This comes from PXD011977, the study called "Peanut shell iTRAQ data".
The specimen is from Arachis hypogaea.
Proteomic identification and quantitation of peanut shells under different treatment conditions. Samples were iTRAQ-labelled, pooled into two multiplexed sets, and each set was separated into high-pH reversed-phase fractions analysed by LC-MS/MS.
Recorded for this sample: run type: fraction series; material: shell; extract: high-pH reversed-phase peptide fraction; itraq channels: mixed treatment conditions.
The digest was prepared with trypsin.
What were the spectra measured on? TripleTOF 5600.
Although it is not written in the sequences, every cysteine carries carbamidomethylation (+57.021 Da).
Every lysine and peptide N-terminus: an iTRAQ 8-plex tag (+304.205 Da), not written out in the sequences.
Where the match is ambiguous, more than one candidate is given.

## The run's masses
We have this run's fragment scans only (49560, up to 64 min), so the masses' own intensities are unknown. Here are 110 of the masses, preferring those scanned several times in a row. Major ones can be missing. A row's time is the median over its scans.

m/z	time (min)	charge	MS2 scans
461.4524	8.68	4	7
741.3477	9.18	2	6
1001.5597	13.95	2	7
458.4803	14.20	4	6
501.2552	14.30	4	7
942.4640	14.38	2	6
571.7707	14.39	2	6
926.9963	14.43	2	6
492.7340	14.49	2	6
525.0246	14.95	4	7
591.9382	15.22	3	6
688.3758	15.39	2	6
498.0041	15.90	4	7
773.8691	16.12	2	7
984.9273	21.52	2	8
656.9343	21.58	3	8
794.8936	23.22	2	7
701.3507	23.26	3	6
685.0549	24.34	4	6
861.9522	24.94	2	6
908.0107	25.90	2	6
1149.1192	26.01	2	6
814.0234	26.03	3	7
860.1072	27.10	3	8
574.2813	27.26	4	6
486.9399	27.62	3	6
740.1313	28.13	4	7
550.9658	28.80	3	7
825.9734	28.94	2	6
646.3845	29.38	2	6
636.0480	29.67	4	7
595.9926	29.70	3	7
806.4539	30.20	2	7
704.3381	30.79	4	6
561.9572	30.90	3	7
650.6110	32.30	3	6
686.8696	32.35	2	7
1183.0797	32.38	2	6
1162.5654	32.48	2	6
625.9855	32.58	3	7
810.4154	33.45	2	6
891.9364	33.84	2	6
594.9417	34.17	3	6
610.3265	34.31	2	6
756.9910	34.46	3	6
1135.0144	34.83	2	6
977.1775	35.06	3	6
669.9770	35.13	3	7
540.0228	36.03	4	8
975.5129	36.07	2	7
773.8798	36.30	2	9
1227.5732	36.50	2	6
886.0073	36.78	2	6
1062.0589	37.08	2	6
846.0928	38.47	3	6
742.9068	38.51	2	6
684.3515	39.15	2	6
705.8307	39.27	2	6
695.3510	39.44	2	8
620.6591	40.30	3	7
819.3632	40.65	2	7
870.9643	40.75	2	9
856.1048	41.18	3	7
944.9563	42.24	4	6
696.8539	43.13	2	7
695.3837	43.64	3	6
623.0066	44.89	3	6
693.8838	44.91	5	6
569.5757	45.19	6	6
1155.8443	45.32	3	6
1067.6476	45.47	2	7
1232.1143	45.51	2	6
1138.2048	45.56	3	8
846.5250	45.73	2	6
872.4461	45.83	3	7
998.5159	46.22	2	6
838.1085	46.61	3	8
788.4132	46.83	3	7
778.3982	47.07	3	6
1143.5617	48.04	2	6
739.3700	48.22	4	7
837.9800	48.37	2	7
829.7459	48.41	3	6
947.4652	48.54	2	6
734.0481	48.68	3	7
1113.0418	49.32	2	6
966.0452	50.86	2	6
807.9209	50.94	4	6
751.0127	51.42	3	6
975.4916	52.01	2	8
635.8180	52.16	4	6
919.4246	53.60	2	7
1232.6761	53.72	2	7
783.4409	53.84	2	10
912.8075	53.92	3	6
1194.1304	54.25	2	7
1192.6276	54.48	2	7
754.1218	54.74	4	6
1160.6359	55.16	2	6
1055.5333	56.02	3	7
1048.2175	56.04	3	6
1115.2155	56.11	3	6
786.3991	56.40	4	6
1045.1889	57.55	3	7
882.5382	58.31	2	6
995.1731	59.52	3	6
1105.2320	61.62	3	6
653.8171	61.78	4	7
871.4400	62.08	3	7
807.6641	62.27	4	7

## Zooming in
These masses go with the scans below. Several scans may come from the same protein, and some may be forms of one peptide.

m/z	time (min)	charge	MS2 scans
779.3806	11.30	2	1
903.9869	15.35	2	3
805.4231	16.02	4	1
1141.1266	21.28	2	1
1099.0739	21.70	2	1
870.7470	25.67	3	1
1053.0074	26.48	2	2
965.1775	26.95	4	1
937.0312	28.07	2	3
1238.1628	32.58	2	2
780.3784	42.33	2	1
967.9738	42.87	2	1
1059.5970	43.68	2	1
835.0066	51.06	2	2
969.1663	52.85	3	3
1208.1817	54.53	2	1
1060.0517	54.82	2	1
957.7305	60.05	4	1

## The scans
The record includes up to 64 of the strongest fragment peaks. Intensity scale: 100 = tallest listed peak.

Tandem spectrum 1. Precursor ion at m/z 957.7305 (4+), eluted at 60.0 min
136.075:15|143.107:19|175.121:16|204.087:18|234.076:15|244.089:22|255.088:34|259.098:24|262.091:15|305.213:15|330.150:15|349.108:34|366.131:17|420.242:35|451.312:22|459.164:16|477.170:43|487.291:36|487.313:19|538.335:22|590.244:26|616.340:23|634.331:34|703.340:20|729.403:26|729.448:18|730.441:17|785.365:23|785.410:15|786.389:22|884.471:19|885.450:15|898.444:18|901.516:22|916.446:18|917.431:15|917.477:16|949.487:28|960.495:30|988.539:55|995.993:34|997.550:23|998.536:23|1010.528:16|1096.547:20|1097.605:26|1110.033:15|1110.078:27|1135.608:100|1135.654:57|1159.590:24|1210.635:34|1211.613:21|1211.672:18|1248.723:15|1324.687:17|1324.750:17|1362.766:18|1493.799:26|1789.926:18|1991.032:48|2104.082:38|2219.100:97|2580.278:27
What it could be:
  DVDLSDFIAGRPEAEALDVM(ox)NIFSTALEGAALR with an M+1 precursor (confidence 0.90)
  DVDLSDFIAGRPEAEALDVM(ox)N(deam)IFSTALEGAALR (confidence 0.10)
Protein: RAN GTPase-activating protein (Ahy_B09g100093, A0A444XVP1)
Ions assigned for the leading candidate: y1+ (175.121), int. M(ox)N (262.091), tag ion (305.213), b1+ (420.242), y5+ (487.291), y6+ (616.340), b3+ (634.331), y7+ (729.403), y9-NH3+ (884.471), y9+ (901.516), b6+ (949.487), b15++ (960.495), y10+ (988.539), b16++ (995.993), y28+++ (998.536), y19-NH3++ (1010.528), b7+ (1096.547), y21-H2O++ (1110.033), b18++ (1110.078), y11+ (1135.608), b19++ (1159.590), y12+ (1248.723), y13+ (1362.766), b11+ (1493.799), b16+ (1991.032), b17+ (2104.082), b18+ (2219.100)

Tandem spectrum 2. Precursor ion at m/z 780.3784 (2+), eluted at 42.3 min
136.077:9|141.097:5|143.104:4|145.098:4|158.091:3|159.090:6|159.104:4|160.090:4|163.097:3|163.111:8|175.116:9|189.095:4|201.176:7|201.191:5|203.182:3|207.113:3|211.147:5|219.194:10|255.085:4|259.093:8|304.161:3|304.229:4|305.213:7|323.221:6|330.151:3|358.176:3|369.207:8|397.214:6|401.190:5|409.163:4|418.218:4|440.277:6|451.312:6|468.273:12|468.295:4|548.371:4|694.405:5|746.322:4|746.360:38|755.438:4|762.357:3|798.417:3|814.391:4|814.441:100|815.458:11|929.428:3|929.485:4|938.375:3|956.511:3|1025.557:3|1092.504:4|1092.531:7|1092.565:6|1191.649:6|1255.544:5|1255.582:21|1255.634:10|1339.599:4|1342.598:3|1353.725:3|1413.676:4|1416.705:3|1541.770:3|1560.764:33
What it could be:
  YYDPLWWGR (confidence 0.99)
Protein: Pectate lyase superfamily protein domain-containing protein (Ahy_B06g080196, A0A444YHA7)
Ions assigned: immonium Y (136.077), y1-NH3+ (158.091), immonium W (159.090), y1+ (175.116), int. PL (211.147), tag ion (305.213), y3-NH3+ (401.190), y3+ (418.218), a1+ (440.277), b1+ (468.273), b3+ (746.360), y6+ (814.441), y7+ (929.485), b5+ (956.511), y8+ (1092.531)

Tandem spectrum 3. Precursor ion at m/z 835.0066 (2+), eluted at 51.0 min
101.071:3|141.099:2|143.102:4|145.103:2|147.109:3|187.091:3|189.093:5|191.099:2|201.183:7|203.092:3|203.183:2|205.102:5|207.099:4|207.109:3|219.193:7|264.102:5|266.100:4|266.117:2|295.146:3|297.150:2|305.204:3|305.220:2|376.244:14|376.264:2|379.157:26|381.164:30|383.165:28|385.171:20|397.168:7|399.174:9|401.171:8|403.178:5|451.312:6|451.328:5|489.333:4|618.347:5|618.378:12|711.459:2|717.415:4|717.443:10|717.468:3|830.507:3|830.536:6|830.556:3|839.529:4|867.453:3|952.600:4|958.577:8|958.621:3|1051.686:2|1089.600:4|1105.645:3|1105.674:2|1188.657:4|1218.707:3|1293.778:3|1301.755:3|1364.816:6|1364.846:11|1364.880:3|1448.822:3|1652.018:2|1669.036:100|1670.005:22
What it could be:
  ALEVIQFLK (confidence 0.99)
Protein: HP domain-containing protein (Ahy_A03g015563, A0A445E0T2)
Ions assigned: immonium Q (101.071), b1+ (376.244), y1+ (451.312), b2+ (489.333), b3+ (618.378), y3+ (711.459), b4+ (717.443), b5+ (830.536), y4+ (839.529), y5+ (952.600), b6+ (958.577), y6+ (1051.686), b7+ (1105.645), b8+ (1218.707), y8+ (1293.778), parent+ (1669.036)

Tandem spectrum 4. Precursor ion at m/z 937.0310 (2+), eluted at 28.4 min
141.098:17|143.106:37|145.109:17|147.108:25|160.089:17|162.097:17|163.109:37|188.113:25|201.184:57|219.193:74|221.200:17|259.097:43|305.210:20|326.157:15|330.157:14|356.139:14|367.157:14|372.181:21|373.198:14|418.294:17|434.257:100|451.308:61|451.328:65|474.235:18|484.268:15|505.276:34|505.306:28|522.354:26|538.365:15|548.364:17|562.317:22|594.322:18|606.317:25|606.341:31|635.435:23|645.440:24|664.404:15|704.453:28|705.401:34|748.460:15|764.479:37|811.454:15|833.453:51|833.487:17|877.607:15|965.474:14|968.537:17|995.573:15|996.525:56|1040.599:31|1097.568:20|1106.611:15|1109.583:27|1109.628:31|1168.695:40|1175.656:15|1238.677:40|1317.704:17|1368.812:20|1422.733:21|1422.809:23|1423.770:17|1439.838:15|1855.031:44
What it could be:
  EATVQYLELAK (confidence 0.99)
Protein: NADP-dependent oxidoreductase domain-containing protein (Ahy_B02g059389, A0A445AGM3)
Ions assigned: tag ion (305.210), b1+ (434.257), y1+ (451.308), b2+ (505.306), y2+ (522.354), b3+ (606.341), y3+ (635.435), b4+ (705.401), y4+ (764.479), b5+ (833.453), a6+ (968.537), b6+ (996.525), y6+ (1040.599), b7+ (1109.628), y7+ (1168.695), b8+ (1238.677), y9+ (1368.812), b10+ (1422.809), y10+ (1439.838)

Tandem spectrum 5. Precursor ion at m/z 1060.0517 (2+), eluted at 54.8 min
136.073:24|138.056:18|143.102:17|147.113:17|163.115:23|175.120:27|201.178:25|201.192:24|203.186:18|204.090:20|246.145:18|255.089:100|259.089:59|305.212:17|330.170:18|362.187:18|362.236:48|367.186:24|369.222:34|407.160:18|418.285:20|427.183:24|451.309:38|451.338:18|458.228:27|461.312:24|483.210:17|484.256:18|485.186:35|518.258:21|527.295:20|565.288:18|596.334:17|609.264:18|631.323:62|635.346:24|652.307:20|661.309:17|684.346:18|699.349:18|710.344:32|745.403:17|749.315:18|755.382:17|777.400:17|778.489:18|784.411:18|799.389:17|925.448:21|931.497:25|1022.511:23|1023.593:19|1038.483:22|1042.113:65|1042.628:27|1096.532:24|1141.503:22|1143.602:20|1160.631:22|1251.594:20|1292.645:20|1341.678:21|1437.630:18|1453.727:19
What it could be:
  GVLGFLESQENFAFTR (confidence 0.90)
Protein: DNA-directed RNA polymerase subunit beta (Ahy_B10g104612, A0A444X610)
Ions assigned: y1+ (175.120), tag ion (305.212), b1+ (362.236), b2+ (461.312), y6+ (755.382), b5+ (778.489), y11+ (1341.678)

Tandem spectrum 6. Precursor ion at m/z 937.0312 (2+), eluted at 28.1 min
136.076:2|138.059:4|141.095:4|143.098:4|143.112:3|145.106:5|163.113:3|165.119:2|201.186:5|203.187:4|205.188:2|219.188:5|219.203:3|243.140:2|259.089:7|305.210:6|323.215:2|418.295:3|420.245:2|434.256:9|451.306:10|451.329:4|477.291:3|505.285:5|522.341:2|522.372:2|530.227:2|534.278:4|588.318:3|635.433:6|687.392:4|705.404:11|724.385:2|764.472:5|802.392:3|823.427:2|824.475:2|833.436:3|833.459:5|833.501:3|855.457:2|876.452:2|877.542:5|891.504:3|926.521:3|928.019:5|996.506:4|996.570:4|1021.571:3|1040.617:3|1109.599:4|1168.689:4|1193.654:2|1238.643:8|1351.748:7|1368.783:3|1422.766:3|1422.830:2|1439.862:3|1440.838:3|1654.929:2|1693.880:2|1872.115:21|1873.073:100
The same precursor as scan 4 and at about the same time. Recurring here: scan 4's b6+, y1+, y3+, y4+, y6+, y7+, y9+ and y10+.
What it could be:
  EATVQYLELAK (confidence 0.99)
Protein: NADP-dependent oxidoreductase domain-containing protein (Ahy_B02g059389, A0A445AGM3)
Ions assigned: immonium Y (136.076), tag ion (305.210), b1+ (434.256), y1+ (451.306), a2+ (477.291), b2+ (505.285), y2+ (522.341), b3-H2O+ (588.318), y3+ (635.433), b4-H2O+ (687.392), b4+ (705.404), y4+ (764.472), b5+ (833.459), y5+ (877.542), parent-H2O++ (928.019), b6+ (996.506), y6+ (1040.617), b7+ (1109.599), y7+ (1168.689), b8+ (1238.643), b9+ (1351.748), y9+ (1368.783), b10+ (1422.766), y10-NH3+ (1422.830), y10+ (1439.862), parent+ (1873.073)

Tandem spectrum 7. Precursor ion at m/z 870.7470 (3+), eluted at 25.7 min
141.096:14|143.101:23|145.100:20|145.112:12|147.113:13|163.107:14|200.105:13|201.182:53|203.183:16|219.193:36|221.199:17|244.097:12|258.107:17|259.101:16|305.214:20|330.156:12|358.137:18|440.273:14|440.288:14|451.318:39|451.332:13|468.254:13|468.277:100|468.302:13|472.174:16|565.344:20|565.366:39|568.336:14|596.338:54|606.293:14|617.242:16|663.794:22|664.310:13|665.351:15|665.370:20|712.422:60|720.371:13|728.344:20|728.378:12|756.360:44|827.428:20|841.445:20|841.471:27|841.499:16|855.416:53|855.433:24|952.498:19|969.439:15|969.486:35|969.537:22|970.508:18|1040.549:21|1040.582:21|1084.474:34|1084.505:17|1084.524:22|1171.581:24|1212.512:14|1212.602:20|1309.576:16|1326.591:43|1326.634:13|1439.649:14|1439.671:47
What it could be:
  YQCVNDQNLMAQEFNK (confidence 0.99)
Protein: GDSL esterase/lipase (Ahy_A10g050466, A0A445B9I7)
Ions assigned: int. AQ (200.105), int. DQ (244.097), int. QE (258.107), tag ion (305.214), int. NDQ (358.137), a1+ (440.288), y1+ (451.318), b1+ (468.277), int. NDQN (472.174), y2+ (565.366), a2+ (568.336), b2+ (596.338), y3+ (712.422), a3+ (728.378), b3+ (756.360), a4+ (827.428), y4+ (841.471), b4+ (855.433), y5-NH3+ (952.498), b5+ (969.486), y5+ (969.537), y6+ (1040.582), b6+ (1084.505), y7+ (1171.581), b7+ (1212.602), b8-NH3+ (1309.576), b8+ (1326.591), b9+ (1439.671)

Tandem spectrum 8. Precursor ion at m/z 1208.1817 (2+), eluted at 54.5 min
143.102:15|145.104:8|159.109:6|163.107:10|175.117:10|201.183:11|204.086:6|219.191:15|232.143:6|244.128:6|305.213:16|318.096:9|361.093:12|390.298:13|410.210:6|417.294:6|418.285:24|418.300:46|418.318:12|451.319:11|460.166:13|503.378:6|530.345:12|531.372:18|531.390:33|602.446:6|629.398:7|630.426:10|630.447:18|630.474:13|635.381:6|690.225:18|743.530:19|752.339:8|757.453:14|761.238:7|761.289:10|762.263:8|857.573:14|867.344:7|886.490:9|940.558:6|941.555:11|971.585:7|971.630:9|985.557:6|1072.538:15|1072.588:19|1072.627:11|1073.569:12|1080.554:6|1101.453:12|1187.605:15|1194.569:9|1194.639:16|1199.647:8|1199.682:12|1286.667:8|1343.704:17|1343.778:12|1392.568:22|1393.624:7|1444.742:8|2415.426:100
What it could be:
  ILVLNNTGVDWEQVELLR (confidence 0.99)
Protein: CAP-Gly domain-containing protein (Ahy_A04g020902, A0A445DIV9)
Ions assigned: y1+ (175.117), tag ion (305.213), a1+ (390.298), b1+ (418.300), a2+ (503.378), y4+ (530.345), b2+ (531.372), a3+ (602.446), y5+ (629.398), b3+ (630.447), b4+ (743.530), y6+ (757.453), b5+ (857.573), y7+ (886.490), b6+ (971.630), y8+ (1072.588), y9+ (1187.605), parent-NH3++ (1199.682), y10+ (1286.667), y11+ (1343.704), b10+ (1343.778), y12+ (1444.742)

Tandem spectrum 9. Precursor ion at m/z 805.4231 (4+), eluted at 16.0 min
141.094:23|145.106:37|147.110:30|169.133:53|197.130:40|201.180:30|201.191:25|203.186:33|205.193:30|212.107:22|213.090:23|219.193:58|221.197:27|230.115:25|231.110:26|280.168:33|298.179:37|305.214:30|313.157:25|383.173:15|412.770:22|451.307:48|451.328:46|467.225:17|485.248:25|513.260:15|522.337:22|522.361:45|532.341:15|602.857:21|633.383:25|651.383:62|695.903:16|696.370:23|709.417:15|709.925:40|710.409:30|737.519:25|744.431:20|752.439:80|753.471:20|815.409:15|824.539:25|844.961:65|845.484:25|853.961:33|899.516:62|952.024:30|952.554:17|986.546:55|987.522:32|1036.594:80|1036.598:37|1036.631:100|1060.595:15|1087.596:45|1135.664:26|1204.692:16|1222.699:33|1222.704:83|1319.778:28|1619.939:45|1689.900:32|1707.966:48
What it could be:
  KSPDVSPVSGGSPVTQTSFTEAK (confidence 0.99)
Protein: HP domain-containing protein (Ahy_A03g015563, A0A445E0T2)
Ions assigned: int. PV-CO (169.133), int. PV (197.130), int. TQ-H2O (212.107), int. PD (213.090), int. TQ (230.115), int. PVT-H2O (280.168), int. PVT (298.179), tag ion (305.214), b2++ (412.770), y1+ (451.328), y6-NH3++ (485.248), y2+ (522.361), b6-H2O++ (602.857), y3-H2O+ (633.383), y3+ (651.383), b8++ (709.925), b1+ (737.519), b9-H2O++ (744.431), y4+ (752.439), b9++ (753.471), b2+ (824.539), b12-H2O++ (844.961), b12-NH3++ (845.484), b12++ (853.961), y5+ (899.516), b14++ (952.024), y6+ (986.546), b4+ (1036.631), y7+ (1087.596), b5+ (1135.664), b6-H2O+ (1204.692), b6+ (1222.704), b7+ (1319.778), b11+ (1619.939), b12-NH3+ (1689.900)

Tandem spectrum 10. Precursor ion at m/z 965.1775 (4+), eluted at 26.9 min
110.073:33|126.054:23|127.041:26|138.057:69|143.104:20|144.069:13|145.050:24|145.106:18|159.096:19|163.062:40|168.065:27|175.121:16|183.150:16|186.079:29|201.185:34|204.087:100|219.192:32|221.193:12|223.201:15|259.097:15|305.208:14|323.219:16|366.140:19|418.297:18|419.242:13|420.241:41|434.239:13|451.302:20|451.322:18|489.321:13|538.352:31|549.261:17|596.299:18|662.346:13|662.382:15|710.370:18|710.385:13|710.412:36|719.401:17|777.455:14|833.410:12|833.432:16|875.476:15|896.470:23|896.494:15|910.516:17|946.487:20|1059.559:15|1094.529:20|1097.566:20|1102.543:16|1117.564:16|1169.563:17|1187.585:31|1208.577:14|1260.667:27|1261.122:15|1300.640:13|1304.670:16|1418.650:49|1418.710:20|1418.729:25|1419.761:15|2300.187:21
What it could be: unassigned

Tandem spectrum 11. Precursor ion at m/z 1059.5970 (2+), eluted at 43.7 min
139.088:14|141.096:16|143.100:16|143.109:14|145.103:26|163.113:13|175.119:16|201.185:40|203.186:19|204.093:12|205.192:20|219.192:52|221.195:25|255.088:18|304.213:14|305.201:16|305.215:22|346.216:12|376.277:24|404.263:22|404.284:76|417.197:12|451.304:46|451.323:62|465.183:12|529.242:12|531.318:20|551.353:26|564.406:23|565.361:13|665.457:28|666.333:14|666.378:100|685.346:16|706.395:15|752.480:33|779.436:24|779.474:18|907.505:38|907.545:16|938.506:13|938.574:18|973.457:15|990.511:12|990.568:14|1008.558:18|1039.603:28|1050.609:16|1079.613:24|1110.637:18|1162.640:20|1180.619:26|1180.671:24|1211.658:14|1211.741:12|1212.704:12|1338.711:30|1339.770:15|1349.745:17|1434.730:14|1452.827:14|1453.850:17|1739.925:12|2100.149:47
What it could be:
  VFDLQTATWSTLK (confidence 0.99)
Protein: ACB domain-containing protein (Ahy_A09g044692, A0A445BKI9)
Ions assigned: tag ion (305.215), a1+ (376.277), b1+ (404.284), y1+ (451.323), b2+ (551.353), y2+ (564.406), y3+ (665.457), b3+ (666.378), y4+ (752.480), b4+ (779.474), b5+ (907.505), y5+ (938.574), b6-H2O+ (990.568), b6+ (1008.558), y6+ (1039.603), parent-H2O++ (1050.609), b7+ (1079.613), y7+ (1110.637), b8-H2O+ (1162.640), b8+ (1180.671), y8+ (1211.658), y9+ (1339.770), b9-NH3+ (1349.745), y10+ (1452.827), y10+ isotope (1453.850)

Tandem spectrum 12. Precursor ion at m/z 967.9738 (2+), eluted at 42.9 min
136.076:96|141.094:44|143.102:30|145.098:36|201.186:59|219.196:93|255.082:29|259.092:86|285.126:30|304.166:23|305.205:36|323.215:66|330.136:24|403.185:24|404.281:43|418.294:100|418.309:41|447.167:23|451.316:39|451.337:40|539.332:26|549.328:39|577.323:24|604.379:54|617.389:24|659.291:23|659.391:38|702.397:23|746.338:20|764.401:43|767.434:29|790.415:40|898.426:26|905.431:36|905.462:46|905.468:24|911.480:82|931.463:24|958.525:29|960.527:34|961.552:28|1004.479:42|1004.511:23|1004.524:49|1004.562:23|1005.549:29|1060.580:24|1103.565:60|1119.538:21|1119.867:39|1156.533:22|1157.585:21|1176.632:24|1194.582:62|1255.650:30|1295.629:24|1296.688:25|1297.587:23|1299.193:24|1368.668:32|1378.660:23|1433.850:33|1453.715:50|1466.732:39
What it could be: no reliable match

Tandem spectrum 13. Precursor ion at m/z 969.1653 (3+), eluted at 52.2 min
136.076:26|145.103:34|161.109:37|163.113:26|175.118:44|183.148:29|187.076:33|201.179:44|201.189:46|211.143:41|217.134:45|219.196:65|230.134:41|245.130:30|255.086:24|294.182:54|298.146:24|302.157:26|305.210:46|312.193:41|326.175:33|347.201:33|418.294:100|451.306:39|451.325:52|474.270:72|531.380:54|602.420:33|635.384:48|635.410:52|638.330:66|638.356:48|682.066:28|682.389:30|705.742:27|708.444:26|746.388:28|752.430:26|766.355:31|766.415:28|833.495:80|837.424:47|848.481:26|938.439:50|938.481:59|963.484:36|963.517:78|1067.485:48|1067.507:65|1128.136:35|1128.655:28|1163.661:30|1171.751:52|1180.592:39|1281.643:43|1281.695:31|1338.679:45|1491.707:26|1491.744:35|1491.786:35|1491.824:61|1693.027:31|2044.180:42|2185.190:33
What it could be:
  EGFPLDLSFSAVPFCTPTPSK (confidence 0.90)
Protein: Kunitz-type trypsin inhibitor (Ahy_B09g095435, A0A444XDS8)
Ions assigned: tag ion (305.210), y1+ (451.325), y3+ (635.410), b3+ (638.356), y11-NH3++ (746.388), y5+ (833.495), b5+ (848.481), b6+ (963.517), b8+ (1163.661), y9+ (1338.679), y11-NH3+ (1491.786)
Probably mixed in: LLAHKPQNLSFGEAASLPLTIETAYEGLER (4+), giving y1+ (175.118), y4+ (474.270), b2+ (531.380), b3+ (602.420), y7+ (837.424), y9+ (1067.507), y10+ (1180.592), y11+ (1281.643), b13+ (2044.180)

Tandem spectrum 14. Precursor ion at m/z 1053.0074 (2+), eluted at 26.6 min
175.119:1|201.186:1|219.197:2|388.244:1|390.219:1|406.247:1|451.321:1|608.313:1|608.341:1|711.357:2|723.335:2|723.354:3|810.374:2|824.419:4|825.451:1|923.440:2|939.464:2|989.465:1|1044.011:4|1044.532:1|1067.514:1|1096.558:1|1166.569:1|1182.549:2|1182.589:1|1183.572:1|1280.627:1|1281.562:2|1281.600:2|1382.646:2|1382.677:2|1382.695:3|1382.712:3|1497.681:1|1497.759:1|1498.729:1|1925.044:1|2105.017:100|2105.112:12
What it could be:
  TSDDSLSGVDISSFSAGR (confidence 0.99)
Protein: CBM20 domain-containing protein (Ahy_B09g099418, A0A444XTP1)
Ions assigned: y1+ (175.119), y4+ (390.219), b1+ (406.247), b3+ (608.313), y7+ (711.357), b4+ (723.354), b5+ (810.374), y8+ (824.419), b6+ (923.440), y9+ (939.464), parent-H2O++ (1044.011), parent-NH3++ (1044.532), b8+ (1067.514), b9+ (1166.569), y12+ (1182.589), b10+ (1281.600), y14+ (1382.695), y15+ (1497.681), parent+ (2105.017)

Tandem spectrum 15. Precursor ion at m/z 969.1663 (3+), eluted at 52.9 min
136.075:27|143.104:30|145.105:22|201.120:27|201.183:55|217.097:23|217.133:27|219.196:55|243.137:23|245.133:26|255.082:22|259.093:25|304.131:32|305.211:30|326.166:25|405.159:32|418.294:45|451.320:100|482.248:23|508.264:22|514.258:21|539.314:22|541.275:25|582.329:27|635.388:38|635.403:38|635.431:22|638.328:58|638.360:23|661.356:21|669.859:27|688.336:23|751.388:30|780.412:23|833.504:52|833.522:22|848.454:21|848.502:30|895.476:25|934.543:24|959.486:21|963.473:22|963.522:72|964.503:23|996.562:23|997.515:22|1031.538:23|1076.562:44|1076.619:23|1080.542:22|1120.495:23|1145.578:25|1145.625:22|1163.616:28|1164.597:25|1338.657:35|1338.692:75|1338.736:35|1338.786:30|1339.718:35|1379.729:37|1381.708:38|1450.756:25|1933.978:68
Same precursor as scan 13. The peaks in common include scan 13's b3+, b6+, y1+, y3+, y5+ and y9+.
What it could be:
  EGFPLDLSFSAVPFCTPTPSK (confidence 0.99)
Protein: Kunitz-type trypsin inhibitor (Ahy_B09g095435, A0A444XDS8)
Ions assigned: tag ion (305.211), int. PFC (405.159), y1+ (451.320), y3+ (635.403), b3+ (638.360), y9-NH3++ (661.356), y9++ (669.859), y5+ (833.504), b5+ (848.502), y6+ (934.543), b6+ (963.522), y7-H2O+ (1076.562), b7+ (1076.619), b8-H2O+ (1145.625), b8+ (1163.616), y9+ (1338.692), b10-H2O+ (1379.729), b11-H2O+ (1450.756)

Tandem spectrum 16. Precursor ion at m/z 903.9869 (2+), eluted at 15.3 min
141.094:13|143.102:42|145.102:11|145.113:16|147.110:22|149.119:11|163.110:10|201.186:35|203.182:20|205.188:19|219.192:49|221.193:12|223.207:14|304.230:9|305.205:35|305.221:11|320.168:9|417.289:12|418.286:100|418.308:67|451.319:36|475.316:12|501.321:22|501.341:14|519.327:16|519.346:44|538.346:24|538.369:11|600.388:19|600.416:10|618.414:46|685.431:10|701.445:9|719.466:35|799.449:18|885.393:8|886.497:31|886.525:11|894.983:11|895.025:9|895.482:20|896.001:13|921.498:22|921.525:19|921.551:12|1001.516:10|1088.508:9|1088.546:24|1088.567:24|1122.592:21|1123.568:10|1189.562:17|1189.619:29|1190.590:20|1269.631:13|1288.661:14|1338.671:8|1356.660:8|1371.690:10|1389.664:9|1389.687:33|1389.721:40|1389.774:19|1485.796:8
What it could be:
  ITVTSDSNFSK (confidence 0.99)
Protein: 60S ribosomal protein (Ahy_A06g027370, A0A444YJU5)
Ions assigned: b1+ (418.286), y1+ (451.319), b2-H2O+ (501.341), b2+ (519.346), y2+ (538.346), b3-H2O+ (600.416), b3+ (618.414), y3+ (685.431), b4-H2O+ (701.445), b4+ (719.466), y4+ (799.449), y5+ (886.497), parent-H2O++ (894.983), parent-NH3++ (895.482), b6+ (921.525), y6+ (1001.516), y7+ (1088.546), b8+ (1122.592), y8+ (1189.619), b9+ (1269.631), y9+ (1288.661), b10-H2O+ (1338.671), b10+ (1356.660), y10-H2O+ (1371.690), y10+ (1389.721)

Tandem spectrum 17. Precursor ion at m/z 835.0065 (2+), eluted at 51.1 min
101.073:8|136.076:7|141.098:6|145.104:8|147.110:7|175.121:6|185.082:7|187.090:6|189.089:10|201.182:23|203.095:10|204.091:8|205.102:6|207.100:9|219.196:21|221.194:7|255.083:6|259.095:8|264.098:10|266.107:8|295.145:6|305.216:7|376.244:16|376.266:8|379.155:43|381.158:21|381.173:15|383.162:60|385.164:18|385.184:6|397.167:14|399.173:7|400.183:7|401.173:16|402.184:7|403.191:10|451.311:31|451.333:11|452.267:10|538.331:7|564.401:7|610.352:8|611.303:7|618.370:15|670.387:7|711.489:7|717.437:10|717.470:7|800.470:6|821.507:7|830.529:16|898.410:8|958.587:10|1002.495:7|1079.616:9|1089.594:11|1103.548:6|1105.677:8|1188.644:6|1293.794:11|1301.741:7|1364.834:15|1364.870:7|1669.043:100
The same precursor as scan 3 and at about the same time. Shared peaks include that scan's b1+, b3+, b4+, b5+, b6+, y1+ and y8+.
What it could be:
  ALEVIQFLK (confidence 0.99)
Protein: HP domain-containing protein (Ahy_A03g015563, A0A445E0T2)
Ions assigned: immonium Q (101.073), tag ion (305.216), b1+ (376.244), y1+ (451.311), y2+ (564.401), b3+ (618.370), y3+ (711.489), b4+ (717.437), y4-H2O+ (821.507), b5+ (830.529), b6+ (958.587), b7+ (1105.677), y8+ (1293.794), parent+ (1669.043)

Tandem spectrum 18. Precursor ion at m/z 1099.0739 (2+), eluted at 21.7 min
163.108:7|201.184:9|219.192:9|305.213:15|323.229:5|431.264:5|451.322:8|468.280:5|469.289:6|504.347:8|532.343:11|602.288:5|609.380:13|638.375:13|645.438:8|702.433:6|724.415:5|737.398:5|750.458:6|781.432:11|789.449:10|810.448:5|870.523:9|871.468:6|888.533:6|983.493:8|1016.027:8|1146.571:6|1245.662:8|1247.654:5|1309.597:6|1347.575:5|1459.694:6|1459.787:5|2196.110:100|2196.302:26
What it could be:
  NLIGSVYYSDGDSAK (confidence 0.99)
Protein: a variant or close relative of Ribonuclease (Ahy_B03g063846, A0A444ZY78)
Ions assigned: tag ion (305.213), y1+ (451.322), a2+ (504.347), b2+ (532.343), y3+ (609.380), b3+ (645.438), b4+ (702.433), y4+ (724.415), y5+ (781.432), b5+ (789.449), b6-H2O+ (870.523), b6+ (888.533), y7+ (983.493), y8+ (1146.571), y9+ (1309.597)

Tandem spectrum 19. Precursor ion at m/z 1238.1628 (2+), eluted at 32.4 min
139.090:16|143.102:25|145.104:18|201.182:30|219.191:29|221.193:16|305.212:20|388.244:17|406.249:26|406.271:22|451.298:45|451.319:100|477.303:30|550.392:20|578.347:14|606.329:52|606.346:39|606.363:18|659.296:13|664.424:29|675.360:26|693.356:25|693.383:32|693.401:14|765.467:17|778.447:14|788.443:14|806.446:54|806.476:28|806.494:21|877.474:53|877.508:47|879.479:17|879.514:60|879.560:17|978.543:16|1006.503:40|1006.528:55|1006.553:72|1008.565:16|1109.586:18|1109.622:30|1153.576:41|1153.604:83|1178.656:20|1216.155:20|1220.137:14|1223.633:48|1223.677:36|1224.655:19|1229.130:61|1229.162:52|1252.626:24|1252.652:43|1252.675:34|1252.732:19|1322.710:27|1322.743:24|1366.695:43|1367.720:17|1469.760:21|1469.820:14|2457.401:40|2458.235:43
What it could be:
  TAENFRALCTGEKGVGR with an M+1 precursor (confidence 0.90)
Ions assigned: tag ion (305.212), b1+ (406.271), b2+ (477.303), a3+ (578.347), b3+ (606.346), b9-H2O++ (675.360), b6-NH3+ (1006.528), parent-NH3++ (1229.162), b9+ (1367.720)

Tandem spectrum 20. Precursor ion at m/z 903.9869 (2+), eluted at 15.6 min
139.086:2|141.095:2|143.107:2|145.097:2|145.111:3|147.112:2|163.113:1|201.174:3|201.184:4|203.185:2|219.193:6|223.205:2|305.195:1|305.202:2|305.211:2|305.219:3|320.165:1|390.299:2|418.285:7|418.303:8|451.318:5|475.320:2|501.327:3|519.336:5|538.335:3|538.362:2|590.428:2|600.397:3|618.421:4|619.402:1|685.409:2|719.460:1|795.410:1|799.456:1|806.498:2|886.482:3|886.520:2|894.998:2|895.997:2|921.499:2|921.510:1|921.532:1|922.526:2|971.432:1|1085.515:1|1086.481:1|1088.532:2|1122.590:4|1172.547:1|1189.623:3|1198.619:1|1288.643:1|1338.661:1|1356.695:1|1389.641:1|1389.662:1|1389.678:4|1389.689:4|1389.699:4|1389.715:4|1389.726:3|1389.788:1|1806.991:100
The same precursor as scan 16 and at about the same time. The peaks in common include scan 16's b8+, y1+, y4+, y5+, y7+, y8+, y9+ and y10+.
What it could be:
  ITVTSDSNFSK (confidence 0.99)
Protein: 60S ribosomal protein (Ahy_A06g027370, A0A444YJU5)
Ions assigned: tag ion (305.211), a1+ (390.299), b1+ (418.303), y1+ (451.318), b2-H2O+ (501.327), b2+ (519.336), y2+ (538.362), a3+ (590.428), b3-H2O+ (600.397), b3+ (618.421), y3+ (685.409), b4+ (719.460), y4+ (799.456), b5+ (806.498), y5+ (886.482), parent-H2O++ (894.998), b6+ (921.510), b6+ isotope (922.526), y7+ (1088.532), b8+ (1122.590), y8-NH3+ (1172.547), y8+ (1189.623), y9+ (1288.643), b10-H2O+ (1338.661), b10+ (1356.695), y10+ (1389.715), parent+ (1806.991)

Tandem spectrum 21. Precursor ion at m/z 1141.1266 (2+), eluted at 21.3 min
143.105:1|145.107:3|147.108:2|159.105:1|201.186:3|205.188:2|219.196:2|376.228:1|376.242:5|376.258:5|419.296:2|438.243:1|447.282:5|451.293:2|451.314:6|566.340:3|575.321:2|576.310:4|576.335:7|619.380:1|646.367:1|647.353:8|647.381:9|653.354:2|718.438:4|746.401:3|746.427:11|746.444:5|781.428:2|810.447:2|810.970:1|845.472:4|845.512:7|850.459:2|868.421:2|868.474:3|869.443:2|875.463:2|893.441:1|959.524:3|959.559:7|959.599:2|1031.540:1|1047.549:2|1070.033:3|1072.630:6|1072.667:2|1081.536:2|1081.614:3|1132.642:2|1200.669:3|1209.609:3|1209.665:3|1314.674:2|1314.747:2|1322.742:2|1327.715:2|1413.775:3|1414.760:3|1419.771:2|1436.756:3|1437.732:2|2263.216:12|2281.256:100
What it could be:
  AAEAVVNIQNVSQSDK (confidence 0.99)
Protein: Proteasome activator subunit 4 (Ahy_A01g004510, A0A445EW91)
Ions assigned: b1+ (376.242), a2+ (419.296), b2+ (447.282), y1+ (451.314), y2+ (566.340), b3+ (576.335), b4+ (647.353), y3+ (653.354), a5+ (718.438), b5+ (746.427), y4+ (781.428), b6+ (845.512), y5-H2O+ (850.459), y5+ (868.474), b7+ (959.559), b8+ (1072.630), y7+ (1081.614), parent-NH3++ (1132.642), b9+ (1200.669), y8+ (1209.665), b10+ (1314.747), y9+ (1322.742), b11+ (1413.775), b11+ isotope (1414.760), y10-NH3+ (1419.771), y10+ (1436.756), parent+ (2281.256)

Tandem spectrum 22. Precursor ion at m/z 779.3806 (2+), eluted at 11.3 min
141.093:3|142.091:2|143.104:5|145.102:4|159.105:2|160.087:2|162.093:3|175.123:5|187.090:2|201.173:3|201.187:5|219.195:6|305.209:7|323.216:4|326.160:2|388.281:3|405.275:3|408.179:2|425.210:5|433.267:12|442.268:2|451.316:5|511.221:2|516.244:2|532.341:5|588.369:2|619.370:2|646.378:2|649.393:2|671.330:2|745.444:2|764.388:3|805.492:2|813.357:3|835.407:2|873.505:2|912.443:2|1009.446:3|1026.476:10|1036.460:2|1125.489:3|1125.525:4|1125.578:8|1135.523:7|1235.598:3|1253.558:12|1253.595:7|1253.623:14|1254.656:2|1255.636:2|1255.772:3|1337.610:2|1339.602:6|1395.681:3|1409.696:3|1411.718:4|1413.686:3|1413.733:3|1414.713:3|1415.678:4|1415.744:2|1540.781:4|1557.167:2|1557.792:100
What it could be:
  QVNVQMEYSR (confidence 0.99)
Protein: Ribonuclease (Ahy_B03g063846, A0A444ZY78)
Ions assigned: y1+ (175.123), tag ion (305.209), a1+ (405.275), y3-NH3+ (408.179), y3+ (425.210), b1+ (433.267), b2+ (532.341), b3+ (646.378), b4+ (745.444), y6+ (813.357), b5+ (873.505), y7+ (912.443), y8-NH3+ (1009.446), y8+ (1026.476), y9+ (1125.525), parent+ (1557.792)

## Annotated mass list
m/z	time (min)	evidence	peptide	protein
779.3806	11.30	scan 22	QVNVQMEYSR	Ribonuclease (A0A444ZY78)
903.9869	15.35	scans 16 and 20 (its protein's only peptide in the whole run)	ITVTSDSNFSK	60S ribosomal protein (A0A444YJU5) (rests on one peptide)
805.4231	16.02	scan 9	KSPDVSPVSGGSPVTQTSFTEAK	HP domain-containing protein (A0A445E0T2)
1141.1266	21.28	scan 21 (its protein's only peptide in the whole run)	AAEAVVNIQNVSQSDK	Proteasome activator subunit 4 (A0A445EW91) (rests on one peptide)
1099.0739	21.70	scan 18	NLIGSVYYSDGDSAK	a variant or close relative of Ribonuclease (A0A444ZY78)
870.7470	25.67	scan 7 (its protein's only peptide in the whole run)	YQCVNDQNLMAQEFNK	GDSL esterase/lipase (A0A445B9I7) (rests on one peptide)
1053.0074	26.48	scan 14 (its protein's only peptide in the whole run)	TSDDSLSGVDISSFSAGR	CBM20 domain-containing protein (A0A444XTP1) (rests on one peptide)
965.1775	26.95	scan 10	unknown	-
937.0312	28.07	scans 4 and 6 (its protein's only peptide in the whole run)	EATVQYLELAK	NADP-dependent oxidoreductase domain-containing protein (A0A445AGM3) (rests on one peptide)
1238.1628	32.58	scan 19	TAENFRALCTGEKGVGR with an M+1 precursor	-
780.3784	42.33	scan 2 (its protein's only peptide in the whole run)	YYDPLWWGR	Pectate lyase superfamily protein domain-containing protein (A0A444YHA7) (rests on one peptide)
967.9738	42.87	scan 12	unknown	-
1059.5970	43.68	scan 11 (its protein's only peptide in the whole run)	VFDLQTATWSTLK	ACB domain-containing protein (A0A445BKI9) (rests on one peptide)
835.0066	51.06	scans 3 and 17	ALEVIQFLK	HP domain-containing protein (A0A445E0T2)
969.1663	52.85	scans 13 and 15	EGFPLDLSFSAVPFCTPTPSK	Kunitz-type trypsin inhibitor (A0A444XDS8)
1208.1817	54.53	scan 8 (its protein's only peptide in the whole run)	ILVLNNTGVDWEQVELLR	CAP-Gly domain-containing protein (A0A445DIV9) (rests on one peptide)
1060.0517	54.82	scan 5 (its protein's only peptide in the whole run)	GVLGFLESQENFAFTR	DNA-directed RNA polymerase subunit beta (A0A444X610) (rests on one peptide)
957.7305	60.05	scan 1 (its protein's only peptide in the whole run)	DVDLSDFIAGRPEAEALDVM(ox)NIFSTALEGAALR with an M+1 precursor	RAN GTPase-activating protein (A0A444XVP1) (rests on one peptide)

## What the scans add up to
- Scans 3, 9 and 17: 2 peptides of HP domain-containing protein (Ahy_A03g015563, A0A445E0T2). These scans cover residues 192-200 and 849-871 of its 970 residues.
- Scans 18 and 22: 2 peptides of Ribonuclease (Ahy_B03g063846, A0A444ZY78) or of its close relatives.